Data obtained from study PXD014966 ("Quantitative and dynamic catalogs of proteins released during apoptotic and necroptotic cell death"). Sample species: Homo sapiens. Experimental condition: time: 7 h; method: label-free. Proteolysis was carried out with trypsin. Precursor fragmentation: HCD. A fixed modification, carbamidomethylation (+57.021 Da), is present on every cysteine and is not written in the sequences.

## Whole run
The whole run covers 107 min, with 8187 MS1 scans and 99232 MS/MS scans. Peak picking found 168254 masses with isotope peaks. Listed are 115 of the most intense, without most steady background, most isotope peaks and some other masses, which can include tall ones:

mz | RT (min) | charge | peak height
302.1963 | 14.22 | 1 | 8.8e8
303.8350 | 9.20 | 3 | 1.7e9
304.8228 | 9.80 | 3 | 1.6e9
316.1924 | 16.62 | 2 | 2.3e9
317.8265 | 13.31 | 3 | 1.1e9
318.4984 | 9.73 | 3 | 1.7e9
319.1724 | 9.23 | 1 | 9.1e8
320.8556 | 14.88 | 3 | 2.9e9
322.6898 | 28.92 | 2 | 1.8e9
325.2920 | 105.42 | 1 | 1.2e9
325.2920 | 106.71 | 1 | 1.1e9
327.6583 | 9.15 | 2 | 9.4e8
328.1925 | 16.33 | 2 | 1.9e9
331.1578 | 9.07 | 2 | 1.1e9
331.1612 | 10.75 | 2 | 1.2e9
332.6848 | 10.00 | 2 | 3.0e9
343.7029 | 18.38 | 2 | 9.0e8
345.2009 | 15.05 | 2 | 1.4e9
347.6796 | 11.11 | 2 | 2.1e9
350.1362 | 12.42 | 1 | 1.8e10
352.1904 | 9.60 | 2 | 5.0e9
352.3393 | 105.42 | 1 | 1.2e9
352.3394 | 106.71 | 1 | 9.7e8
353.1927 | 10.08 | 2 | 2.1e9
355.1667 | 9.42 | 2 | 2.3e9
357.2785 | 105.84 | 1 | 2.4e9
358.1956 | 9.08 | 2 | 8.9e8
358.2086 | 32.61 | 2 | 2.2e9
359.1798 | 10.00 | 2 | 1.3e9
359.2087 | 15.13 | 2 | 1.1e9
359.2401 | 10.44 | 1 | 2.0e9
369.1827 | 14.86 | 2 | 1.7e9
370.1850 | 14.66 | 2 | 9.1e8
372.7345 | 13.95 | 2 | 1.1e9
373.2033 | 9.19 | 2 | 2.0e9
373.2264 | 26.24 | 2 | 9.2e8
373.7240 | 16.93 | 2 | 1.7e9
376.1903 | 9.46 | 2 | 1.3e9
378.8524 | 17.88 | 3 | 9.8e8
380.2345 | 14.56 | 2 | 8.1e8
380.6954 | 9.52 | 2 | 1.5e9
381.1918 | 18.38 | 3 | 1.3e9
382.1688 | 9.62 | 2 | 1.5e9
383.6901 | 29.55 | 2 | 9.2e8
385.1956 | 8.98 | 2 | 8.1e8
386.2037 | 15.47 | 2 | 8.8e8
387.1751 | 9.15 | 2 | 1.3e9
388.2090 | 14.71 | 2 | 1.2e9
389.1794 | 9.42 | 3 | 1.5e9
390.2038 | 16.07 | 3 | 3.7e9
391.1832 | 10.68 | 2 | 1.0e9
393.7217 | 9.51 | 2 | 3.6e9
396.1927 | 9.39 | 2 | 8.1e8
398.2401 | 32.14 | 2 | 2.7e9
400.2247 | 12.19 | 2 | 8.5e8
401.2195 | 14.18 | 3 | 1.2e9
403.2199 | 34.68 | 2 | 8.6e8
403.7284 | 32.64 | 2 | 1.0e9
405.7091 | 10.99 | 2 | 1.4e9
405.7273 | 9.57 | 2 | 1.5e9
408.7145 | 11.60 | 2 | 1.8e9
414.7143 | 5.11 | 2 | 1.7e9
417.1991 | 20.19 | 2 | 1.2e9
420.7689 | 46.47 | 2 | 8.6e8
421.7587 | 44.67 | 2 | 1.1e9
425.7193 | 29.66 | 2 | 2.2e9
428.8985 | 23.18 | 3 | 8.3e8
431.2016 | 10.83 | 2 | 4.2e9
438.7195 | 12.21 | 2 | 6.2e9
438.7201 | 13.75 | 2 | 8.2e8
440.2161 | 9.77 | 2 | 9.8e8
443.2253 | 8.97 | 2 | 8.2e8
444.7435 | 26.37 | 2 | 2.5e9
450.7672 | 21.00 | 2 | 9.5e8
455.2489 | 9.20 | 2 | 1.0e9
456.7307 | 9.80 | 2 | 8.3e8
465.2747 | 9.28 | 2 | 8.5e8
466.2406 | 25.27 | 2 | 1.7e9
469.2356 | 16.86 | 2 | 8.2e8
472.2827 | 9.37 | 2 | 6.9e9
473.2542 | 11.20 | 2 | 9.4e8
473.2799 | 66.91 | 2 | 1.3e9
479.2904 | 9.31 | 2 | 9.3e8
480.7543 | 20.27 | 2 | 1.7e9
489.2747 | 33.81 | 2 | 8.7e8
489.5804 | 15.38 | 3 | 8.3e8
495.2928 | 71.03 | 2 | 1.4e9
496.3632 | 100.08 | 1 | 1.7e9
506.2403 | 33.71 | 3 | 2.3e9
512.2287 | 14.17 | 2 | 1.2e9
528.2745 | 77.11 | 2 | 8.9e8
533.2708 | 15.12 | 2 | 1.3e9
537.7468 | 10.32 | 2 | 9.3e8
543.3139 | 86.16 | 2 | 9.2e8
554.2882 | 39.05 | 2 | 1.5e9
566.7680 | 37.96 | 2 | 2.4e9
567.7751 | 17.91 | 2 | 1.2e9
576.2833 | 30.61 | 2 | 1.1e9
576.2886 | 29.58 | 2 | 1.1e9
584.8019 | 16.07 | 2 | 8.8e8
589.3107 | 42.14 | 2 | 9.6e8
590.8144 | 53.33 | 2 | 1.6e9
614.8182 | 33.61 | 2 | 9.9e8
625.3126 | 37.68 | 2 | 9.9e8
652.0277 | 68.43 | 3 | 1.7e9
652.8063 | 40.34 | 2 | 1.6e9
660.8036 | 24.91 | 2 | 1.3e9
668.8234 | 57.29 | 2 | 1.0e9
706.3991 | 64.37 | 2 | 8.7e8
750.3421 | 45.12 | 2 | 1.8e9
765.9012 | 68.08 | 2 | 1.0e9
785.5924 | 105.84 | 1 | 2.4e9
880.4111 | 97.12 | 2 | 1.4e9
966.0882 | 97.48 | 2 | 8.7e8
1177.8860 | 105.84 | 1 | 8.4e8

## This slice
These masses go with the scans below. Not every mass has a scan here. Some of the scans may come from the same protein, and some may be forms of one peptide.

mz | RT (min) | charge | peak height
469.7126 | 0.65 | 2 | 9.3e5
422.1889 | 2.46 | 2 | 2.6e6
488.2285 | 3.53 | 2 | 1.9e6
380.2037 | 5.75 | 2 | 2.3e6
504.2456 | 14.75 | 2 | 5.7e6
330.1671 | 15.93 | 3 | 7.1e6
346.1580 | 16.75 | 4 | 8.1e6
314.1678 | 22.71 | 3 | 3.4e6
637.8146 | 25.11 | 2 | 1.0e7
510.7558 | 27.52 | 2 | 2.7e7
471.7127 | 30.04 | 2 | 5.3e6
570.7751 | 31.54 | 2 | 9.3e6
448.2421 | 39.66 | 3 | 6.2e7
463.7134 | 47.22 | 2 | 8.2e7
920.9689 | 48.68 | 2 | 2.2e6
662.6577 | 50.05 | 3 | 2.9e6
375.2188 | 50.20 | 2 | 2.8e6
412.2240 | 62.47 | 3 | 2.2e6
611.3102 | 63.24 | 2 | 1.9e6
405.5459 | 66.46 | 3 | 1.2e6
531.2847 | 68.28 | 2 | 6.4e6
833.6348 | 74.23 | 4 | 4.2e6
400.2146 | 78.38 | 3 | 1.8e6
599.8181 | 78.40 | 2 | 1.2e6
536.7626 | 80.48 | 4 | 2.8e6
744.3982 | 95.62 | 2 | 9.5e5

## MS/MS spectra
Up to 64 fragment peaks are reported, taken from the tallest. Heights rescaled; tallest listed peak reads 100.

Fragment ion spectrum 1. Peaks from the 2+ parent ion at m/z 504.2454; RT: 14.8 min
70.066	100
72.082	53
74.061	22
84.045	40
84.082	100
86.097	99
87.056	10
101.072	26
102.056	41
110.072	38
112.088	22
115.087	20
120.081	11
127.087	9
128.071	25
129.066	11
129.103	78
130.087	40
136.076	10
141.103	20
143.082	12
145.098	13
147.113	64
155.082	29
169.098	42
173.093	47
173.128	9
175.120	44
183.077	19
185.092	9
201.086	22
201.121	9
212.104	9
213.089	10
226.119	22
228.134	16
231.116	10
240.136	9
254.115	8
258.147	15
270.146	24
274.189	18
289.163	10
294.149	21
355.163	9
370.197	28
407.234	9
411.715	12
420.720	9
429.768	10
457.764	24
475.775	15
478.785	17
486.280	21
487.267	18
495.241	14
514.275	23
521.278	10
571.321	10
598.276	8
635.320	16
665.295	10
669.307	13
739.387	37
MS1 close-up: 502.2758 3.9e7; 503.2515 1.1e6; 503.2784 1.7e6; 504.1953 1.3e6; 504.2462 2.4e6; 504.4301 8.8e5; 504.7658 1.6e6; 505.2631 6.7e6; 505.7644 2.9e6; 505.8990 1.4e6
Proposed peptide: EAATNNLM[Oxidation]K
Confidence in the match: 99%
Other candidates: none in contention
Fragment assignments: [(147.113, "y1+"), (294.149, "y2+"), (407.234, "y3+"), (521.278, "y4+"), (635.320, "y5+"), (201.086, "b2+"), (129.103, "y1-H2O+"), (130.087, "y1-NH3+"), (571.321, "y5-CH4SO+"), (183.077, "b2-H2O+"), (254.115, "b3-H2O+"), (355.163, "b4-H2O+"), (102.056, "a1+"), (173.093, "a2+"), (495.241, "precursor-H2O++"), (74.061, "imm T"), (84.045, "imm E-H2O"), (84.082, "imm K-NH3"), (86.097, "imm L/I"), (87.056, "imm N")]

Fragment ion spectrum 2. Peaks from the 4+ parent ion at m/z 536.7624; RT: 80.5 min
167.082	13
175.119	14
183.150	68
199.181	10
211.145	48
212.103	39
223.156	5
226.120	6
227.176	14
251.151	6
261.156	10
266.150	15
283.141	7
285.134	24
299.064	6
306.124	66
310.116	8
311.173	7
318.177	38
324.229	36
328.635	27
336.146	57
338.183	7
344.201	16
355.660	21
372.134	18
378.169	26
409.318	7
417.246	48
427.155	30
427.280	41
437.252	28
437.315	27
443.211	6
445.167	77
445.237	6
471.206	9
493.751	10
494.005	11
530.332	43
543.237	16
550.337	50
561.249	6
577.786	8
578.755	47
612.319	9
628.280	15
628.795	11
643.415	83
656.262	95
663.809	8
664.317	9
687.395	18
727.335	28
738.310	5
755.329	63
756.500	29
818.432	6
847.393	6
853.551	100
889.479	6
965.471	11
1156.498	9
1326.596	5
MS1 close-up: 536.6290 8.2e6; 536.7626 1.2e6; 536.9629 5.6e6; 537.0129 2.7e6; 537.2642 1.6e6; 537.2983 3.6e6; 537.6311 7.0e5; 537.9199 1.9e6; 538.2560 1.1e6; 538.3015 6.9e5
Proposed peptide: DGHLDRDEFAVAMHLVYR
Confidence in the match: 99%
Other candidates: none in contention
Fragment assignments: [(175.119, "y1+"), (338.183, "y2+"), (437.252, "y3+"), (550.337, "y4+"), (687.395, "y5+"), (344.201, "y5++"), (818.432, "y6+"), (889.479, "y7+"), (445.237, "y7++"), (612.319, "y15+++"), (493.751, "y16++++"), (310.116, "b3+"), (212.103, "b4++"), (543.237, "b9++"), (1156.498, "b10+"), (578.755, "b10++"), (663.809, "b12++"), (494.005, "y16++++ isotope"), (664.317, "b12++ isotope")]

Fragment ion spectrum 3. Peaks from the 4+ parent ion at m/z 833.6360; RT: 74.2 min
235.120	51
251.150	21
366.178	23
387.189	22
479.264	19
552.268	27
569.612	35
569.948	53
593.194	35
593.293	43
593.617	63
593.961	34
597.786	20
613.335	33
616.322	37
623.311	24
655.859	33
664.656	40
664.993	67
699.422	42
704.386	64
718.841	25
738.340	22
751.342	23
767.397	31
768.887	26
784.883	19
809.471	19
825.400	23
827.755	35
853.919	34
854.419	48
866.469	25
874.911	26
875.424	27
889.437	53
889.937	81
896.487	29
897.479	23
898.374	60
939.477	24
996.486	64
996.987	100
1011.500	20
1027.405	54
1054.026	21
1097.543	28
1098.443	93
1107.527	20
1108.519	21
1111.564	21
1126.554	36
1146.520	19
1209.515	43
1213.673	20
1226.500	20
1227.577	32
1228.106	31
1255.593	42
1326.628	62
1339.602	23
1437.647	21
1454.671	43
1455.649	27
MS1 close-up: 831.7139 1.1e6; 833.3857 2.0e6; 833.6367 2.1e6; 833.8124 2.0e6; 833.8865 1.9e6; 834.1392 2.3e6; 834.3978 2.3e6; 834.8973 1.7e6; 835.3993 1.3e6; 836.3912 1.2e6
Proposed peptide: HIDIHPENTHILDGN[Deamidated]AVDLQAECDAFEEK
Confidence in the match: 40%
Other candidates: HIDIHPEN[Deamidated]THILDGNAVDLQAECDAFEEK (confidence 40%)
Too few site-determining ions to place the modification firmly.
Fragment assignments (best match): [(552.268, "y4+"), (623.311, "y5+"), (738.340, "y6+"), (898.374, "y7+"), (1027.405, "y8+"), (1098.443, "y9+"), (1226.500, "y10+"), (1339.602, "y11+"), (251.150, "b2+"), (366.178, "b3+"), (479.264, "b4+"), (616.322, "b5+"), (597.786, "b10++"), (854.419, "b15++"), (569.948, "b15+++"), (889.937, "b16++"), (593.617, "b16+++"), (939.477, "b17++"), (996.987, "b18++"), (664.993, "b18+++"), (387.189, "y3-H2O+"), (1108.519, "b20-H2O++"), (1455.649, "b26-NH3++"), (235.120, "int(HP)")]

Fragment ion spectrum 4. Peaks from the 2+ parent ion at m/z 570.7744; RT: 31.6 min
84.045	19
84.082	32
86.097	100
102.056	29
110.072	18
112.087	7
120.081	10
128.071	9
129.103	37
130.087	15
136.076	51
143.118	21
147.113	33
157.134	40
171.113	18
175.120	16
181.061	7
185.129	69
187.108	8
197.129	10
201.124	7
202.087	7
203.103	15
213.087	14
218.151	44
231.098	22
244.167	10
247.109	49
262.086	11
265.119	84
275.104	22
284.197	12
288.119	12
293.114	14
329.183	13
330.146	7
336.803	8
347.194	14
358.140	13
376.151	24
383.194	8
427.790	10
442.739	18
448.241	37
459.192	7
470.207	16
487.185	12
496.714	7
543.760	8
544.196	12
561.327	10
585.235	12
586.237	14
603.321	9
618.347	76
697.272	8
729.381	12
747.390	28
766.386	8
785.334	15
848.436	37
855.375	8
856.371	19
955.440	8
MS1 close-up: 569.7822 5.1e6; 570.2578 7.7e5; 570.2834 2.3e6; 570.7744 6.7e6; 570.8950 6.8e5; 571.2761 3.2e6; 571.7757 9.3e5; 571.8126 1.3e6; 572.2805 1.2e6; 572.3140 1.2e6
Proposed peptide: EYTEGLTEAK
Confidence in the match: 99%
Other candidates: none in contention
Fragment assignments: [(147.113, "y1+"), (218.151, "y2+"), (347.194, "y3+"), (448.241, "y4+"), (561.327, "y5+"), (618.347, "y6+"), (747.390, "y7+"), (848.436, "y8+"), (293.114, "b2+"), (129.103, "y1-H2O+"), (130.087, "y1-NH3+"), (201.124, "y2-NH3+"), (329.183, "y3-H2O+"), (729.381, "y7-H2O+"), (275.104, "b2-H2O+"), (376.151, "b3-H2O+"), (102.056, "a1+"), (265.119, "a2+"), (143.118, "int(GL-CO)"), (171.113, "int(GL)"), (203.103, "int(TE-CO)"), (213.087, "int(TE-H2O)"), (231.098, "int(TE)"), (288.119, "int(TEG)"), (84.045, "imm E-H2O"), (84.082, "imm K-NH3"), (86.097, "imm L/I"), (136.076, "imm Y")]

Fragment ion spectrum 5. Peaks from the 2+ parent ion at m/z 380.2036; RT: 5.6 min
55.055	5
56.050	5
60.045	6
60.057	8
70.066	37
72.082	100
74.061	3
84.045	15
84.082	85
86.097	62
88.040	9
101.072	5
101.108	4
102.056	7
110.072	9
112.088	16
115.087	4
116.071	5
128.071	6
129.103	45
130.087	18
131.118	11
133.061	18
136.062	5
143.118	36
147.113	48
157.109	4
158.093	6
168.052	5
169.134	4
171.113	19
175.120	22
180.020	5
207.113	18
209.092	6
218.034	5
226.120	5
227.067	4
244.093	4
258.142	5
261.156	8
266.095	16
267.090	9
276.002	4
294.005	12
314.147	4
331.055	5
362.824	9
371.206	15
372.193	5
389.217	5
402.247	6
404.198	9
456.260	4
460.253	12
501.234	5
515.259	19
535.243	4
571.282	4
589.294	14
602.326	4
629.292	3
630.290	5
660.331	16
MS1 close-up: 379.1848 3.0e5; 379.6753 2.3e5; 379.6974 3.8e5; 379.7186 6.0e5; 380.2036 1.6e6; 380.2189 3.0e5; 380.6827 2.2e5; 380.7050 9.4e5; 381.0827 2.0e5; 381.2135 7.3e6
Proposed peptide: VAEANQK
Confidence in the match: 98%
Other candidates: none in contention
Fragment assignments: [(147.113, "y1+"), (389.217, "y3+"), (460.253, "y4+"), (589.294, "y5+"), (660.331, "y6+"), (171.113, "b2+"), (129.103, "y1-H2O+"), (130.087, "y1-NH3+"), (258.142, "y2-NH3+"), (371.206, "y3-H2O+"), (372.193, "y3-NH3+"), (571.282, "y5-H2O+"), (143.118, "a2+"), (314.147, "int(ANQ)"), (72.082, "imm V"), (84.045, "imm E-H2O"), (84.082, "imm K-NH3"), (101.072, "imm Q"), (101.108, "imm K"), (102.056, "imm E")]

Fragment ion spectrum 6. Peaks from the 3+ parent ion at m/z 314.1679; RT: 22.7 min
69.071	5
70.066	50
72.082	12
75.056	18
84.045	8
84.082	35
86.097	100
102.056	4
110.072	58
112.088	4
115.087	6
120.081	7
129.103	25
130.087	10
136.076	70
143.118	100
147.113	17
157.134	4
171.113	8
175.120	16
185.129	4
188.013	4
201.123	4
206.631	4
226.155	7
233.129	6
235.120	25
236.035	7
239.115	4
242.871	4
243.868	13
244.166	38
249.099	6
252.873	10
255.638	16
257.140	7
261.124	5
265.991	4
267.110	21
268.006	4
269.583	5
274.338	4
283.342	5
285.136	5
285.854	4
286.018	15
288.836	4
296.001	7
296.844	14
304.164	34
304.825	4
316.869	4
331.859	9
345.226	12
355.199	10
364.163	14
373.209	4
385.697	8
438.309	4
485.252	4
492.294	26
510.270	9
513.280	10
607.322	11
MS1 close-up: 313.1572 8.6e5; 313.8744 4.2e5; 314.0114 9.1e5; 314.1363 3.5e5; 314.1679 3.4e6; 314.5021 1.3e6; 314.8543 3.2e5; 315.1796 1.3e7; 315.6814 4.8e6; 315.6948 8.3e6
Proposed peptide: GIYPHEPK
Confidence in the match: 99%
Other candidates: none in contention
Fragment assignments: [(147.113, "y1+"), (244.166, "y2+"), (373.209, "y3+"), (510.270, "y4+"), (255.638, "y4++"), (607.322, "y5+"), (304.164, "y5++"), (385.697, "y6++"), (171.113, "b2+"), (129.103, "y1-H2O+"), (130.087, "y1-NH3+"), (226.155, "y2-H2O+"), (355.199, "y3-H2O+"), (143.118, "a2+"), (233.129, "int(YP-CO)"), (235.120, "int(PH)"), (239.115, "int(HE-CO)"), (249.099, "int(HE-H2O)"), (261.124, "int(YP)"), (267.110, "int(HE)"), (364.163, "int(PHE)"), (70.066, "imm P"), (84.045, "imm E-H2O"), (84.082, "imm K-NH3"), (86.097, "imm L/I"), (102.056, "imm E"), (110.072, "imm H"), (136.076, "imm Y")]

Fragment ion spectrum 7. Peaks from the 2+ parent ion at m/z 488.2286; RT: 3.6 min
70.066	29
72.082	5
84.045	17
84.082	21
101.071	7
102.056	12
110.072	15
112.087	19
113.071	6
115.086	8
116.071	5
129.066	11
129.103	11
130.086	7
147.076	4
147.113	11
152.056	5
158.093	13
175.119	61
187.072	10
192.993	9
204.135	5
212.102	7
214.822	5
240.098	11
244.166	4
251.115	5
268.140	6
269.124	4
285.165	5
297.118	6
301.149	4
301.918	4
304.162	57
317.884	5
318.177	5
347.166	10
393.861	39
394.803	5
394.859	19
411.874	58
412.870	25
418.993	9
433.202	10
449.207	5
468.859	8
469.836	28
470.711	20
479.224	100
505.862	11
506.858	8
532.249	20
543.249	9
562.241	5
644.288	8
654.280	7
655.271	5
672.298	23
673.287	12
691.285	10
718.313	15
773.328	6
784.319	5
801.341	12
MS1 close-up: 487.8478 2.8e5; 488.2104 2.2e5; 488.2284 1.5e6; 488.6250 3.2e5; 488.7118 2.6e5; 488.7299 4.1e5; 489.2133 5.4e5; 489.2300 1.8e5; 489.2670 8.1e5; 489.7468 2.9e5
Proposed peptide: QREEEER
Confidence in the match: 70%
Other candidates: none in contention
Fragment assignments: [(175.119, "y1+"), (304.162, "y2+"), (433.202, "y3+"), (562.241, "y4+"), (691.285, "y5+"), (285.165, "b2+"), (543.249, "b4+"), (672.298, "b5+"), (801.341, "b6+"), (158.093, "y1-NH3+"), (673.287, "y5-H2O+"), (268.140, "b2-NH3+"), (654.280, "b5-H2O+"), (655.271, "b5-NH3+"), (784.319, "b6-NH3+"), (101.071, "a1+"), (479.224, "precursor-H2O++"), (84.045, "imm E-H2O"), (102.056, "imm E"), (112.087, "imm R-NH3")]

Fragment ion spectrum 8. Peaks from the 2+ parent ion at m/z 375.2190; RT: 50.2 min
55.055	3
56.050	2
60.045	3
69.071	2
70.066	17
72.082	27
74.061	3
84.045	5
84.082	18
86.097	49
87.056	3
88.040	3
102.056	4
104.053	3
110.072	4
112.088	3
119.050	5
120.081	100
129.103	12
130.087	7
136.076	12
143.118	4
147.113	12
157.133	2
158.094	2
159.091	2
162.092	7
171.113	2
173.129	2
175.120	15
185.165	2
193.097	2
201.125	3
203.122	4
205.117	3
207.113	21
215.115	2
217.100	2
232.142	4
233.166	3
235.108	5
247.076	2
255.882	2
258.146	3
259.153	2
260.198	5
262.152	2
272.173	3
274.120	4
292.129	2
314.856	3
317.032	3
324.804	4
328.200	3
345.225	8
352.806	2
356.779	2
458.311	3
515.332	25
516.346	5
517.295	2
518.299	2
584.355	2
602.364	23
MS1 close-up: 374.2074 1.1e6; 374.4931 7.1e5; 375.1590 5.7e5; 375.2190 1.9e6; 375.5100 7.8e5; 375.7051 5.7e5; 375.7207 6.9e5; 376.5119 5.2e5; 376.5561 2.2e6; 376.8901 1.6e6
Proposed peptide: FSGLLGR
Confidence in the match: 99%
Other candidates: none in contention
Fragment assignments: [(175.120, "y1+"), (232.142, "y2+"), (345.225, "y3+"), (458.311, "y4+"), (515.332, "y5+"), (602.364, "y6+"), (235.108, "b2+"), (292.129, "b3+"), (518.299, "b5+"), (158.094, "y1-NH3+"), (215.115, "y2-NH3+"), (328.200, "y3-NH3+"), (584.355, "y6-H2O+"), (217.100, "b2-H2O+"), (274.120, "b3-H2O+"), (207.113, "a2+"), (143.118, "int(GL-CO)"), (171.113, "int(GL)"), (258.146, "int(SGL)"), (60.045, "imm S"), (86.097, "imm L/I"), (112.088, "imm R-NH3"), (120.081, "imm F")]

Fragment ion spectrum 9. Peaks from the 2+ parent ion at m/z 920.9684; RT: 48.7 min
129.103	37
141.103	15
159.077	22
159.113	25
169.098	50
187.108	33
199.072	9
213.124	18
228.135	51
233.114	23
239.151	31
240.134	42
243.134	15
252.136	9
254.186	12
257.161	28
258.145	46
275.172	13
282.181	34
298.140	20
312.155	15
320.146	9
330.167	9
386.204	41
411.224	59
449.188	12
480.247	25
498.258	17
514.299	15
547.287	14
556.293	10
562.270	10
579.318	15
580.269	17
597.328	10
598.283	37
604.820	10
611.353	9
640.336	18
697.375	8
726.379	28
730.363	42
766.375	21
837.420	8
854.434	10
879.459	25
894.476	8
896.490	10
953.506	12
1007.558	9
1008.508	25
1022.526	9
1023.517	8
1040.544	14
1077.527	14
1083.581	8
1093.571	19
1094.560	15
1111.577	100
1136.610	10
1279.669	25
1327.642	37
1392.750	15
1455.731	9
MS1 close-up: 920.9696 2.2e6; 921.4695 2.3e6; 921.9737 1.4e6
Proposed peptide: SAVQKPPSTGSAPAIESVD
Confidence in the match: 99%
Other candidates: none in contention
Fragment assignments: [(233.114, "y2+"), (320.146, "y3+"), (449.188, "y4+"), (562.270, "y5+"), (730.363, "y7+"), (1327.642, "y14+"), (1455.731, "y15+"), (159.077, "b2+"), (258.145, "b3+"), (386.204, "b4+"), (514.299, "b5+"), (611.353, "b6+"), (896.490, "b9+"), (953.506, "b10+"), (1040.544, "b11+"), (1111.577, "b12+"), (556.293, "b12++"), (604.820, "b13++"), (1279.669, "b14+"), (640.336, "b14++"), (1392.750, "b15+"), (240.134, "b3-H2O+"), (879.459, "b9-NH3+"), (1022.526, "b11-H2O+"), (1023.517, "b11-NH3+"), (1093.571, "b12-H2O+"), (547.287, "b12-H2O++"), (1083.581, "a12+"), (141.103, "int(AP-CO)"), (159.113, "int(SV-CO)"), (169.098, "int(AP)"), (187.108, "int(SV)"), (228.135, "int(VQ)"), (243.134, "int(IE)"), (257.161, "int(QK)"), (282.181, "int(PAI)"), (312.155, "int(IES-H2O)"), (330.167, "int(IES)"), (411.224, "int(PAIE)"), (498.258, "int(PAIES)"), (597.328, "int(PAIESV)")]

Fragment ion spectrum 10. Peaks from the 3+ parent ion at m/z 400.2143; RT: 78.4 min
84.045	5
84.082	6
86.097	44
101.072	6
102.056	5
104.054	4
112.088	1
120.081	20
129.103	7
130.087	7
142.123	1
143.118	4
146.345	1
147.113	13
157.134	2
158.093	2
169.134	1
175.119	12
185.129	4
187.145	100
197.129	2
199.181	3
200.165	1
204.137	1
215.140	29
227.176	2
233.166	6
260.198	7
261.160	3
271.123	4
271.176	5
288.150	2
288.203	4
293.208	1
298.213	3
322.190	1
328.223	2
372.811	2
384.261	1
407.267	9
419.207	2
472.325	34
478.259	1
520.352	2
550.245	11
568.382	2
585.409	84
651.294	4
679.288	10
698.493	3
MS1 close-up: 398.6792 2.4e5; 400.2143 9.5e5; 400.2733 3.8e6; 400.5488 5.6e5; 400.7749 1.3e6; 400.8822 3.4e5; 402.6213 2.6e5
Proposed peptide: MRFDEIFLK
Confidence in the match: 99%
Other candidates: none in contention
Fragment assignments: [(147.113, "y1+"), (260.198, "y2+"), (407.267, "y3+"), (204.137, "y3++"), (520.352, "y4+"), (288.150, "b2+"), (550.245, "b4+"), (679.288, "b5+"), (129.103, "y1-H2O+"), (130.087, "y1-NH3+"), (271.123, "b2-NH3+"), (651.294, "a5+"), (419.207, "int(RFD)"), (84.045, "imm E-H2O"), (84.082, "imm K-NH3"), (86.097, "imm L/I"), (102.056, "imm E"), (104.054, "imm M"), (112.088, "imm R-NH3"), (120.081, "imm F")]

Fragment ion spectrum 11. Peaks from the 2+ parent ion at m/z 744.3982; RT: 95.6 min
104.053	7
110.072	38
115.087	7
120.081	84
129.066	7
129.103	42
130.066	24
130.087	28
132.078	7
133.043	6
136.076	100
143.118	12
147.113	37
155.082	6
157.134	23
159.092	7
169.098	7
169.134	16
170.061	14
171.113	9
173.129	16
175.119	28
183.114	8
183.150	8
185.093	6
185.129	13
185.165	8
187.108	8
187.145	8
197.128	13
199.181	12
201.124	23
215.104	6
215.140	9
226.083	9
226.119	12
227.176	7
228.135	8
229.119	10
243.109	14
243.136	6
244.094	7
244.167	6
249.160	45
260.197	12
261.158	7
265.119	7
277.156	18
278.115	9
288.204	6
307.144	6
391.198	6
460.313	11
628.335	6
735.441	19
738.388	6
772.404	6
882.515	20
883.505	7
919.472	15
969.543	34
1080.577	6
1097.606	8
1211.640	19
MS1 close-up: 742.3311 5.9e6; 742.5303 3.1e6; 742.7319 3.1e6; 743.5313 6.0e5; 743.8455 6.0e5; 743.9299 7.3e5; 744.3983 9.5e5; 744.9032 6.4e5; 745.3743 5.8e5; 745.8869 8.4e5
Proposed peptide: IYNQSFFQSLLK
Confidence in the match: 99%
Other candidates: none in contention
Fragment assignments: [(147.113, "y1+"), (260.197, "y2+"), (460.313, "y4+"), (735.441, "y6+"), (882.515, "y7+"), (969.543, "y8+"), (1097.606, "y9+"), (1211.640, "y10+"), (277.156, "b2+"), (391.198, "b3+"), (129.103, "y1-H2O+"), (130.087, "y1-NH3+"), (1080.577, "y9-NH3+"), (249.160, "a2+"), (173.129, "int(SL-CO)"), (183.114, "int(SL-H2O)"), (199.181, "int(LL-CO)"), (201.124, "int(SL)"), (227.176, "int(LL)"), (243.109, "int(NQ)"), (278.115, "int(YN)"), (120.081, "imm F"), (136.076, "imm Y")]

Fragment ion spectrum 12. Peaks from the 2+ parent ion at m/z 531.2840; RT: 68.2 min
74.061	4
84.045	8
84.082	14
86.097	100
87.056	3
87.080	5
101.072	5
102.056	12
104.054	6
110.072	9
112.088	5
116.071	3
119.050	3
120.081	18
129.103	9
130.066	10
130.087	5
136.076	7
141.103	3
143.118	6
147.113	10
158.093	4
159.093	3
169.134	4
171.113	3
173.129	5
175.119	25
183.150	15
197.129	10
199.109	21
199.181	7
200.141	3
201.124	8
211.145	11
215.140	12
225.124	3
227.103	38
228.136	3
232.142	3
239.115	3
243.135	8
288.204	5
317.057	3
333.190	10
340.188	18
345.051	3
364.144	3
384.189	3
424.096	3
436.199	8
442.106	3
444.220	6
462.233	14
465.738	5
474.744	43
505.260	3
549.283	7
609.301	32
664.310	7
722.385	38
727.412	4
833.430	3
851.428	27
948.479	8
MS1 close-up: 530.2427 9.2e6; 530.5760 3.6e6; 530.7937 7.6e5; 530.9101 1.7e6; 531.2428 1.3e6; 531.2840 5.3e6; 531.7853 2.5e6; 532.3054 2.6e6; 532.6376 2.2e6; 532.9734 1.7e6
Proposed peptide: LPELFETGR
Confidence in the match: 99%
Other candidates: none in contention
Fragment assignments: [(175.119, "y1+"), (232.142, "y2+"), (333.190, "y3+"), (462.233, "y4+"), (609.301, "y5+"), (722.385, "y6+"), (851.428, "y7+"), (948.479, "y8+"), (474.744, "y8++"), (211.145, "b2+"), (340.188, "b3+"), (158.093, "y1-NH3+"), (444.220, "y4-H2O+"), (465.738, "y8-H2O++"), (183.150, "a2+"), (199.109, "int(PE-CO)"), (215.140, "int(EL-CO)"), (225.124, "int(EL-H2O)"), (227.103, "int(PE)"), (243.135, "int(EL)"), (74.061, "imm T"), (84.045, "imm E-H2O"), (86.097, "imm L/I"), (102.056, "imm E"), (112.088, "imm R-NH3"), (120.081, "imm F")]

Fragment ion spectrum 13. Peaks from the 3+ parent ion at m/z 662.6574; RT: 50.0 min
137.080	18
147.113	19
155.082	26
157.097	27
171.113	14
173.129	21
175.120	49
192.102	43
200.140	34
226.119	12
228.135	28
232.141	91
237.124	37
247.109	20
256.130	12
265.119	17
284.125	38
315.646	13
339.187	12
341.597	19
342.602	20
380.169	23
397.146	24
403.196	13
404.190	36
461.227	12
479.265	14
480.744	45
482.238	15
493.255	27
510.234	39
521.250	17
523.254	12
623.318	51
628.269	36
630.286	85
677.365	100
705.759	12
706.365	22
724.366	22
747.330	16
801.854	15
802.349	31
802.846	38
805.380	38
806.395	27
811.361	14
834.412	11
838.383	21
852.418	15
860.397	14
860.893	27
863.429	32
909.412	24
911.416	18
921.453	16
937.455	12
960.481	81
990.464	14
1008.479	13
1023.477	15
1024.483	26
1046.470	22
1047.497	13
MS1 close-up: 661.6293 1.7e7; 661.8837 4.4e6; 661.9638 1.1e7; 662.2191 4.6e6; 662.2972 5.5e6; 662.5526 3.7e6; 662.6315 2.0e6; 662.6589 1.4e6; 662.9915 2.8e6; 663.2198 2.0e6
Proposed peptide: DSGHLLTQSSPGEPTGFQK
Confidence in the match: 99%
Other candidates: none in contention
Fragment assignments: [(147.113, "y1+"), (479.265, "y4+"), (677.365, "y6+"), (339.187, "y6++"), (806.395, "y7+"), (863.429, "y8+"), (960.481, "y9+"), (480.744, "y9++"), (397.146, "b4+"), (510.234, "b5+"), (623.318, "b6+"), (724.366, "b7+"), (852.418, "b8+"), (706.365, "b7-H2O+"), (834.412, "b8-H2O+"), (921.453, "b9-H2O+"), (461.227, "b9-H2O++"), (1008.479, "b10-H2O+"), (911.416, "b18-H2O++"), (482.238, "a5+"), (256.130, "int(PTG)"), (284.125, "int(PGE)"), (403.196, "int(PTGF)")]

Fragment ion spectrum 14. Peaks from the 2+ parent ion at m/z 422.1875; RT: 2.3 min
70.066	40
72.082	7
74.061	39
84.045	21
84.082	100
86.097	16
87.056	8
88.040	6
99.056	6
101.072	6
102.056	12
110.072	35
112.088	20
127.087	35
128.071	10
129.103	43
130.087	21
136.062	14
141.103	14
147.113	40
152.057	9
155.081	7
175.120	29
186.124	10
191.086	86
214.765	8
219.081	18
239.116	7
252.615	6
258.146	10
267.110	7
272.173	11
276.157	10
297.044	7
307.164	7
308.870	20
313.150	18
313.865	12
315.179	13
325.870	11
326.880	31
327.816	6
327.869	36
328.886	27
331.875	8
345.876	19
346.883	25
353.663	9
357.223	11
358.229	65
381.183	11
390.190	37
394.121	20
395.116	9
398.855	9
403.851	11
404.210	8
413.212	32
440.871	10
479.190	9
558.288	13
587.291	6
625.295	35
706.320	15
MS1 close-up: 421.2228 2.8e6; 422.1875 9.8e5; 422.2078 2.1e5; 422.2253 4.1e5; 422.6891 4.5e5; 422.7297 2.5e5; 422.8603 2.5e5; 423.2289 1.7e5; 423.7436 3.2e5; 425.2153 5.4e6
Proposed peptide: M[Oxidation]APDHEK
Confidence in the match: 95%
Other candidates: none in contention
Fragment assignments: [(147.113, "y1+"), (276.157, "y2+"), (413.212, "y3+"), (625.295, "y5+"), (313.150, "y5++"), (219.081, "b2+"), (129.103, "y1-H2O+"), (130.087, "y1-NH3+"), (258.146, "y2-H2O+"), (155.081, "b2-CH4SO+"), (191.086, "a2+"), (390.190, "precursor-CH4SO++"), (479.190, "int(PDHE)"), (70.066, "imm P"), (84.045, "imm E-H2O"), (84.082, "imm K-NH3"), (88.040, "imm D"), (102.056, "imm E"), (110.072, "imm H")]

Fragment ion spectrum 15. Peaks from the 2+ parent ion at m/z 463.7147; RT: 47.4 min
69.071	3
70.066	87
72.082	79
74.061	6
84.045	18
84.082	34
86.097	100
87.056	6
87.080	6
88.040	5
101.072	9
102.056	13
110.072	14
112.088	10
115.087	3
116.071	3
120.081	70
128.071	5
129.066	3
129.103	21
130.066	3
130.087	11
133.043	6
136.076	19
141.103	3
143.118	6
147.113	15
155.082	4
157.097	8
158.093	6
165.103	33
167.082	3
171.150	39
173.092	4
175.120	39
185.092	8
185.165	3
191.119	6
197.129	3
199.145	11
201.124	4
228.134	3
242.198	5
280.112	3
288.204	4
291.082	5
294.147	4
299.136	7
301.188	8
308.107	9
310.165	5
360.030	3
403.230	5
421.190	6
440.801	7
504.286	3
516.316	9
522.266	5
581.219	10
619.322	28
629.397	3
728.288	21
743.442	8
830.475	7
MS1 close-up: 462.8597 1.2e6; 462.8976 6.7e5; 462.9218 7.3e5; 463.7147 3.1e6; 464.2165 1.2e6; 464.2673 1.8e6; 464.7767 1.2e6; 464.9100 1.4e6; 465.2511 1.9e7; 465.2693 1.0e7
Proposed peptide: VVFCMDR
Confidence in the match: 90%
Other candidates: none in contention
Fragment assignments: [(175.120, "y1+"), (421.190, "y3+"), (581.219, "y4+"), (728.288, "y5+"), (199.145, "b2+"), (158.093, "y1-NH3+"), (171.150, "a2+"), (72.082, "imm V"), (88.040, "imm D"), (112.088, "imm R-NH3"), (120.081, "imm F"), (133.043, "imm C(cam)")]

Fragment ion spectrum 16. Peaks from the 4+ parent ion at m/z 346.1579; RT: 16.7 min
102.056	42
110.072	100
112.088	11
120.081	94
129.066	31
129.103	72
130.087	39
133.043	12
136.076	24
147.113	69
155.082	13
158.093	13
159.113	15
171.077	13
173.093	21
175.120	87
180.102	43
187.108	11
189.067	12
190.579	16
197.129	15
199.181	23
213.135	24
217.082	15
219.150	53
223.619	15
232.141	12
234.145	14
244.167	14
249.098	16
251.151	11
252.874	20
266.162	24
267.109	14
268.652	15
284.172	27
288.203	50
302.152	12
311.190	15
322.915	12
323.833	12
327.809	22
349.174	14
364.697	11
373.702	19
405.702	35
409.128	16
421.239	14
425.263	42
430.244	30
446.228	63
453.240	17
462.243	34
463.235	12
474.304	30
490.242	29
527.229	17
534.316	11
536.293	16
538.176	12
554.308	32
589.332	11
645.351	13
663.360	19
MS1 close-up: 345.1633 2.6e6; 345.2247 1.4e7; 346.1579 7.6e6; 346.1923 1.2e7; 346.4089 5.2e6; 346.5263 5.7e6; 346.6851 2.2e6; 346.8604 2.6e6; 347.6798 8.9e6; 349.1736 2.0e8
Proposed peptide: QCHECIEHIR
Confidence in the match: 90%
Other candidates: none in contention
Fragment assignments: [(175.120, "y1+"), (288.203, "y2+"), (425.263, "y3+"), (213.135, "y3++"), (554.308, "y4+"), (158.093, "y1-NH3+"), (536.293, "y4-H2O+"), (268.652, "y4-H2O++"), (405.702, "y6-NH3++"), (409.128, "b3-NH3+"), (538.176, "b4-NH3+"), (102.056, "imm E"), (110.072, "imm H"), (112.088, "imm R-NH3"), (133.043, "imm C(cam)")]

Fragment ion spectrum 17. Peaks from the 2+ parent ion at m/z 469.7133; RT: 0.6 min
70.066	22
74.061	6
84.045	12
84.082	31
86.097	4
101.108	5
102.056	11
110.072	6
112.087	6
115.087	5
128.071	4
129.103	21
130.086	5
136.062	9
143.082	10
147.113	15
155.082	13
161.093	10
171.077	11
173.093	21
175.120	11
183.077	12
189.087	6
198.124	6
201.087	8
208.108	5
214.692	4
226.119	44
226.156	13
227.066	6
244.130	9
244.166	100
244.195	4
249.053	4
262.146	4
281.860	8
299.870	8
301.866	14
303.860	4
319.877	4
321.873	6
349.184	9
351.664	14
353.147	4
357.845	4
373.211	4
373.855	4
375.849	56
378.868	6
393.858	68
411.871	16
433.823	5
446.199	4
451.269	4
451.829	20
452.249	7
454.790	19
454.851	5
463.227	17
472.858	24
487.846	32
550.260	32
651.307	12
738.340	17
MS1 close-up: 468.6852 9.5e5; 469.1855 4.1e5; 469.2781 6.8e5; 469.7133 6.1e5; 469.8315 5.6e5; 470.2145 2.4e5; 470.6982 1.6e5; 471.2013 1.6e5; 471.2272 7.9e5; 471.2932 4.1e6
Proposed peptide: EASTSNSSR
Confidence in the match: 99%
Other candidates: none in contention
Fragment assignments: [(175.120, "y1+"), (349.184, "y3+"), (463.227, "y4+"), (550.260, "y5+"), (651.307, "y6+"), (738.340, "y7+"), (201.087, "b2+"), (446.199, "y4-NH3+"), (183.077, "b2-H2O+"), (102.056, "a1+"), (173.093, "a2+"), (74.061, "imm T"), (84.045, "imm E-H2O"), (112.087, "imm R-NH3")]

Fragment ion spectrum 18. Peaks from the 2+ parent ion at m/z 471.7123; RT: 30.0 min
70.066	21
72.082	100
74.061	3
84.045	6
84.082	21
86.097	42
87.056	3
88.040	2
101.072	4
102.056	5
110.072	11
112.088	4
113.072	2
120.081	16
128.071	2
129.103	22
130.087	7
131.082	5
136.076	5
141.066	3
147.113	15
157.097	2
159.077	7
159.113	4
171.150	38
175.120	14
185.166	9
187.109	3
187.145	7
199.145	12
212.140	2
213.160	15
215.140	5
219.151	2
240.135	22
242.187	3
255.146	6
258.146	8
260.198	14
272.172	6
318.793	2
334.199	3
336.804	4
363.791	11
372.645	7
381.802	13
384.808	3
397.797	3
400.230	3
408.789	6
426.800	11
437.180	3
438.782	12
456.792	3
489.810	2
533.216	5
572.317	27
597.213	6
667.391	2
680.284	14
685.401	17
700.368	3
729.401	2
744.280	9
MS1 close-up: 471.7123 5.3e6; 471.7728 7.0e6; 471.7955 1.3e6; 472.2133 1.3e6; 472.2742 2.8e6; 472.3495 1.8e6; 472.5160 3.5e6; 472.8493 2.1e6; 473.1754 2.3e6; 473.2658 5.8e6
Relative to scan 15, this peptide measures about 16.00 Da heavier. Recurring here: scan 15's b2+ and y1+. Moved by the same mass: scan 15's y3+ to 437.180, y4+ to 597.213, y5+ to 744.280.
Proposed peptide: VVFCM[Oxidation]DR
Confidence in the match: 98%
Other candidates: none in contention
Fragment assignments: [(175.120, "y1+"), (437.180, "y3+"), (597.213, "y4+"), (744.280, "y5+"), (372.645, "y5++"), (199.145, "b2+"), (533.216, "y4-CH4SO+"), (680.284, "y5-CH4SO+"), (171.150, "a2+"), (72.082, "imm V"), (88.040, "imm D"), (112.088, "imm R-NH3"), (120.081, "imm F")]

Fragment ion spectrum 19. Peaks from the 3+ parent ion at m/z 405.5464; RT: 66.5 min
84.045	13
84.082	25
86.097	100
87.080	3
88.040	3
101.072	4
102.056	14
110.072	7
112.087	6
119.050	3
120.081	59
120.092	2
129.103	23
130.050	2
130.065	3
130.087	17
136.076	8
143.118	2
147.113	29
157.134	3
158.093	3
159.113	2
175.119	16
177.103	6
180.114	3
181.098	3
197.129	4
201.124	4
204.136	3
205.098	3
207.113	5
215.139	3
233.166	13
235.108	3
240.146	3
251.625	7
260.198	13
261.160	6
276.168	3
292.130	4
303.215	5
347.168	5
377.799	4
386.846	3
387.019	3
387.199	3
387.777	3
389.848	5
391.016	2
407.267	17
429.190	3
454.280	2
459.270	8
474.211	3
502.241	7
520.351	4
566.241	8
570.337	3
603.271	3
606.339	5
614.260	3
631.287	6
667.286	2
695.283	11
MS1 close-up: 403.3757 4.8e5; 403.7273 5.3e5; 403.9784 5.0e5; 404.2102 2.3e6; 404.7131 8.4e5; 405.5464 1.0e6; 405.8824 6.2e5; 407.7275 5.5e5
Relative to scan 10, the neutral mass is about 16.00 Da heavier. Recurring here: that scan's y1+, y2+, y3+, y3++ and y4+. Moved by the same mass: scan 10's b4+ to 566.241, b5+ to 695.283.
Proposed peptide: M[Oxidation]RFDEIFLK
Confidence in the match: 99%
Other candidates: none in contention
Fragment assignments: [(147.113, "y1+"), (260.198, "y2+"), (407.267, "y3+"), (204.136, "y3++"), (520.351, "y4+"), (566.241, "b4+"), (695.283, "b5+"), (129.103, "y1-H2O+"), (130.087, "y1-NH3+"), (240.146, "b2-CH4SO+"), (502.241, "b4-CH4SO+"), (631.287, "b5-CH4SO+"), (667.286, "a5+"), (233.166, "int(IF-CO)"), (261.160, "int(IF)"), (84.045, "imm E-H2O"), (84.082, "imm K-NH3"), (86.097, "imm L/I"), (88.040, "imm D"), (102.056, "imm E"), (112.087, "imm R-NH3"), (120.081, "imm F")]

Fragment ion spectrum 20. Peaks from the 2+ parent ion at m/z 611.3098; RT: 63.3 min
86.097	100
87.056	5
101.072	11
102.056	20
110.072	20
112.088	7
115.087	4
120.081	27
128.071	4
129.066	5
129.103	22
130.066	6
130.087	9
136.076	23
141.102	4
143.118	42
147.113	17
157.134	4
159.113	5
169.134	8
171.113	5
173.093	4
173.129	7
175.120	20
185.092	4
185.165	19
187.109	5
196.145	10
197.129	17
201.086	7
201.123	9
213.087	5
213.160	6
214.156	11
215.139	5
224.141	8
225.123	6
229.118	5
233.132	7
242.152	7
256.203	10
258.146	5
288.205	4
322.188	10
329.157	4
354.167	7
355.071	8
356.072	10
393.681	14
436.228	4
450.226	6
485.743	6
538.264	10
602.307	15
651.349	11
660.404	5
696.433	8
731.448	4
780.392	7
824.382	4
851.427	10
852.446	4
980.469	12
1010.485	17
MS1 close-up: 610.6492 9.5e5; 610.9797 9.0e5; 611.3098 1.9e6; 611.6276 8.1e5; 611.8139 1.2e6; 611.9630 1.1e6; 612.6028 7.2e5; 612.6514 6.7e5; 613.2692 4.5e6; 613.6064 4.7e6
Proposed peptide: QLEAELSEFR
Confidence in the match: 99%
Other candidates: none in contention
Fragment assignments: [(175.120, "y1+"), (322.188, "y2+"), (538.264, "y4+"), (651.349, "y5+"), (780.392, "y6+"), (851.427, "y7+"), (980.469, "y8+"), (242.152, "b2+"), (224.141, "b2-H2O+"), (225.123, "b2-NH3+"), (354.167, "b3-NH3+"), (101.072, "a1+"), (214.156, "a2+"), (602.307, "precursor-H2O++"), (86.097, "imm L/I"), (102.056, "imm E"), (112.088, "imm R-NH3"), (120.081, "imm F")]

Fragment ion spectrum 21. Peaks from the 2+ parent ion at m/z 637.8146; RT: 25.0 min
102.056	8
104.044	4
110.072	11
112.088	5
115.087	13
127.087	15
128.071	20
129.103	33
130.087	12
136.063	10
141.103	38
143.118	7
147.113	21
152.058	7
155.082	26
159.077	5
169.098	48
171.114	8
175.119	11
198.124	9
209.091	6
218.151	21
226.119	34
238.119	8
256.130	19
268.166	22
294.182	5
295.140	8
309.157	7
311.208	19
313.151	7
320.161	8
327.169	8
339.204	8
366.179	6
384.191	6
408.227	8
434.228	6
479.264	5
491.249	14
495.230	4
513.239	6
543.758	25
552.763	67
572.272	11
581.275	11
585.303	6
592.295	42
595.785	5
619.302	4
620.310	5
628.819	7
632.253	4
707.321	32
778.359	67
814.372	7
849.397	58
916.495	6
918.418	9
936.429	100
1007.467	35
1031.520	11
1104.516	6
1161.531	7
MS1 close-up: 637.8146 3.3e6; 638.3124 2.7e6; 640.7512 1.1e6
Proposed peptide: LGPASAADTGSEAK
Confidence in the match: 99%
Other candidates: none in contention
Fragment assignments: [(147.113, "y1+"), (218.151, "y2+"), (434.228, "y4+"), (491.249, "y5+"), (592.295, "y6+"), (707.321, "y7+"), (778.359, "y8+"), (849.397, "y9+"), (936.429, "y10+"), (1007.467, "y11+"), (1104.516, "y12+"), (552.763, "y12++"), (1161.531, "y13+"), (581.275, "y13++"), (171.114, "b2+"), (268.166, "b3+"), (339.204, "b4+"), (129.103, "y1-H2O+"), (130.087, "y1-NH3+"), (918.418, "y10-H2O+"), (495.230, "y11-H2O++"), (543.758, "y12-H2O++"), (572.272, "y13-H2O++"), (408.227, "b5-H2O+"), (479.264, "b6-H2O+"), (143.118, "a2+"), (311.208, "a4+"), (127.087, "int(GP-CO)"), (141.103, "int(PA-CO)"), (155.082, "int(GP)"), (159.077, "int(AS)"), (169.098, "int(PA)"), (226.119, "int(GPA)"), (238.119, "int(PAS-H2O)"), (256.130, "int(PAS)"), (313.151, "int(GPAS)"), (327.169, "int(PASA)"), (102.056, "imm E")]

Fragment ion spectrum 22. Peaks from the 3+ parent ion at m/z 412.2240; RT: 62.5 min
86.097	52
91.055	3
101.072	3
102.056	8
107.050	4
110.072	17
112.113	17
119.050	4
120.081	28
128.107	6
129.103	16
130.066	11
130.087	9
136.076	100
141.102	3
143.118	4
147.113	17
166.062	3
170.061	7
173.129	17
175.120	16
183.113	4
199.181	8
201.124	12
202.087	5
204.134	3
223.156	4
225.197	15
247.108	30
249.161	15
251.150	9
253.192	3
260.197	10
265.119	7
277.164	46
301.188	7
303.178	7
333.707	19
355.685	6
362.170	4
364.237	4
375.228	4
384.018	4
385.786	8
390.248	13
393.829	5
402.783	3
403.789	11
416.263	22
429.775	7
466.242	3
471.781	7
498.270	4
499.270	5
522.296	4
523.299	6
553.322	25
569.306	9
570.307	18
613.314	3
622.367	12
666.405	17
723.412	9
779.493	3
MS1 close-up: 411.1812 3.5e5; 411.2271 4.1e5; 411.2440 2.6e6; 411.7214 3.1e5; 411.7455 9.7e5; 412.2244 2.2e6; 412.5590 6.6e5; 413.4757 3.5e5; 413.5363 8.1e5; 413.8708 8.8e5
Proposed peptide: EYYLLHLQR
Confidence in the match: 99%
Other candidates: none in contention
Fragment assignments: [(175.120, "y1+"), (303.178, "y2+"), (416.263, "y3+"), (553.322, "y4+"), (277.164, "y4++"), (666.405, "y5+"), (333.707, "y5++"), (779.493, "y6+"), (390.248, "y6++"), (471.781, "y7++"), (102.056, "a1+"), (265.119, "a2+"), (223.156, "int(LH-CO)"), (251.150, "int(LH)"), (364.237, "int(LLH)"), (86.097, "imm L/I"), (101.072, "imm Q"), (110.072, "imm H"), (136.076, "imm Y")]

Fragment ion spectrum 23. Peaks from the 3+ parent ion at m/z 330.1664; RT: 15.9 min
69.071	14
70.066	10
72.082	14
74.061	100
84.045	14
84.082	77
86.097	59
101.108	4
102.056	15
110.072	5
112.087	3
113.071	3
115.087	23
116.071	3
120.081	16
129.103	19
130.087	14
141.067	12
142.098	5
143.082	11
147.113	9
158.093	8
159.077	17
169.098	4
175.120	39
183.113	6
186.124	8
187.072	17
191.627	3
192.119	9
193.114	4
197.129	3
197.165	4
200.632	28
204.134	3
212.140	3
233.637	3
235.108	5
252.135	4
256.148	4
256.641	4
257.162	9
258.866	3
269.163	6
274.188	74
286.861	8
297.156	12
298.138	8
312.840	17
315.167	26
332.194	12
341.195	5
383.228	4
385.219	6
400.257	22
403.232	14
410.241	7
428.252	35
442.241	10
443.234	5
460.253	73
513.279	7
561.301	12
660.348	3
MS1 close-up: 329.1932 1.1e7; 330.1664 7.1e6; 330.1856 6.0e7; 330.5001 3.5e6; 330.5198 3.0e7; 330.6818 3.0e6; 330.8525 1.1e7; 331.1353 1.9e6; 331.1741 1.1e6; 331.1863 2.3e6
Proposed peptide: AAADFATHGK
Confidence in the match: 99%
Other candidates: none in contention
Fragment assignments: [(147.113, "y1+"), (74.061, "y1++"), (204.134, "y2+"), (341.195, "y3+"), (442.241, "y4+"), (513.279, "y5+"), (660.348, "y6+"), (143.082, "b2+"), (129.103, "y1-H2O+"), (130.087, "y1-NH3+"), (115.087, "a2+"), (186.124, "a3+"), (84.082, "imm K-NH3"), (101.108, "imm K"), (110.072, "imm H"), (120.081, "imm F")]

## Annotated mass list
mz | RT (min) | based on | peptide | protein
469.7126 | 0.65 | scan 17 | EASTSNSSR | IGBP1
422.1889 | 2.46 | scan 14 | M[Oxidation]APDHEK | DNAJC7
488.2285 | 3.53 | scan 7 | QREEEER (uncertain) | -
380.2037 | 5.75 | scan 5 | VAEANQK | PRPF31
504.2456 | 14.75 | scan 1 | EAATNNLM[Oxidation]K | PPP2R1B
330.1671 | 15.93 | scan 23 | AAADFATHGK | MICAL1
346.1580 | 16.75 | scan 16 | QCHECIEHIR | CPVL
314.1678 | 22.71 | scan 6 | GIYPHEPK | PES1
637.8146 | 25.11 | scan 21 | LGPASAADTGSEAK | TERF2IP
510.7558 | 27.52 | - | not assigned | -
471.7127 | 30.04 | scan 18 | VVFCM[Oxidation]DR | DNAJC7
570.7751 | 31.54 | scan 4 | EYTEGLTEAK | IL16
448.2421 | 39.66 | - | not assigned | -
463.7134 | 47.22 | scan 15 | VVFCMDR | DNAJC7
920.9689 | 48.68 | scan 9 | SAVQKPPSTGSAPAIESVD | TXLNG
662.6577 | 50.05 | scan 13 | DSGHLLTQSSPGEPTGFQK | SYNE3
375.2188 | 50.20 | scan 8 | FSGLLGR | IL16
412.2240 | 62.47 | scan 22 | EYYLLHLQR | IGBP1 (or a close relative)
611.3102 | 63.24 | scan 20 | QLEAELSEFR | SYNE3
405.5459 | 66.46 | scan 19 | M[Oxidation]RFDEIFLK | EPS15L1
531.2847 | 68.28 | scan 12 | LPELFETGR | IGBP1
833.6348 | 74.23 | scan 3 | HIDIHPENTHILDGN[Deamidated]AVDLQAECDAFEEK (only a guess) | GNPDA1, if the peptide is right
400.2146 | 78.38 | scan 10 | MRFDEIFLK | EPS15L1
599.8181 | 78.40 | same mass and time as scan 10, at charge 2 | MRFDEIFLK | EPS15L1
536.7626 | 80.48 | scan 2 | DGHLDRDEFAVAMHLVYR | EPS15L1
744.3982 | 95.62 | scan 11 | IYNQSFFQSLLK | MICAL1

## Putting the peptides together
- Scans 2, 10 and 19: 2 peptides of Epidermal growth factor receptor substrate 15-like 1 (EPS15L1, Q9UBC2). These scans cover residues 176-193 and 277-285 of its 864 residues.
- Scans 4 and 8: 2 peptides of Pro-interleukin-16 (IL16, Q14005). These scans cover residues 883-889 and 1056-1065 of its 1332 residues.
- Scans 11 and 23: 2 peptides of [F-actin]-monooxygenase MICAL1 (MICAL1, Q8TDZ2). These scans cover residues 264-275 and 336-345 of its 1067 residues.
- Scans 12, 17 and 22: 3 peptides of Immunoglobulin-binding protein 1 (IGBP1, P78318). These scans cover residues 12-20, 191-199 and 226-234 of its 339 residues. 1 of the peptides could also come from a close relative.
- Scans 13 and 20: 2 peptides of Nesprin-3 (SYNE3, Q6ZMZ3). These scans cover residues 339-348 and 891-909 of its 975 residues.
- Scans 14, 15 and 18: 2 peptides of DnaJ homolog subfamily C member 7 (DNAJC7, Q99615). These scans cover residues 161-167 and 239-245 of its 494 residues.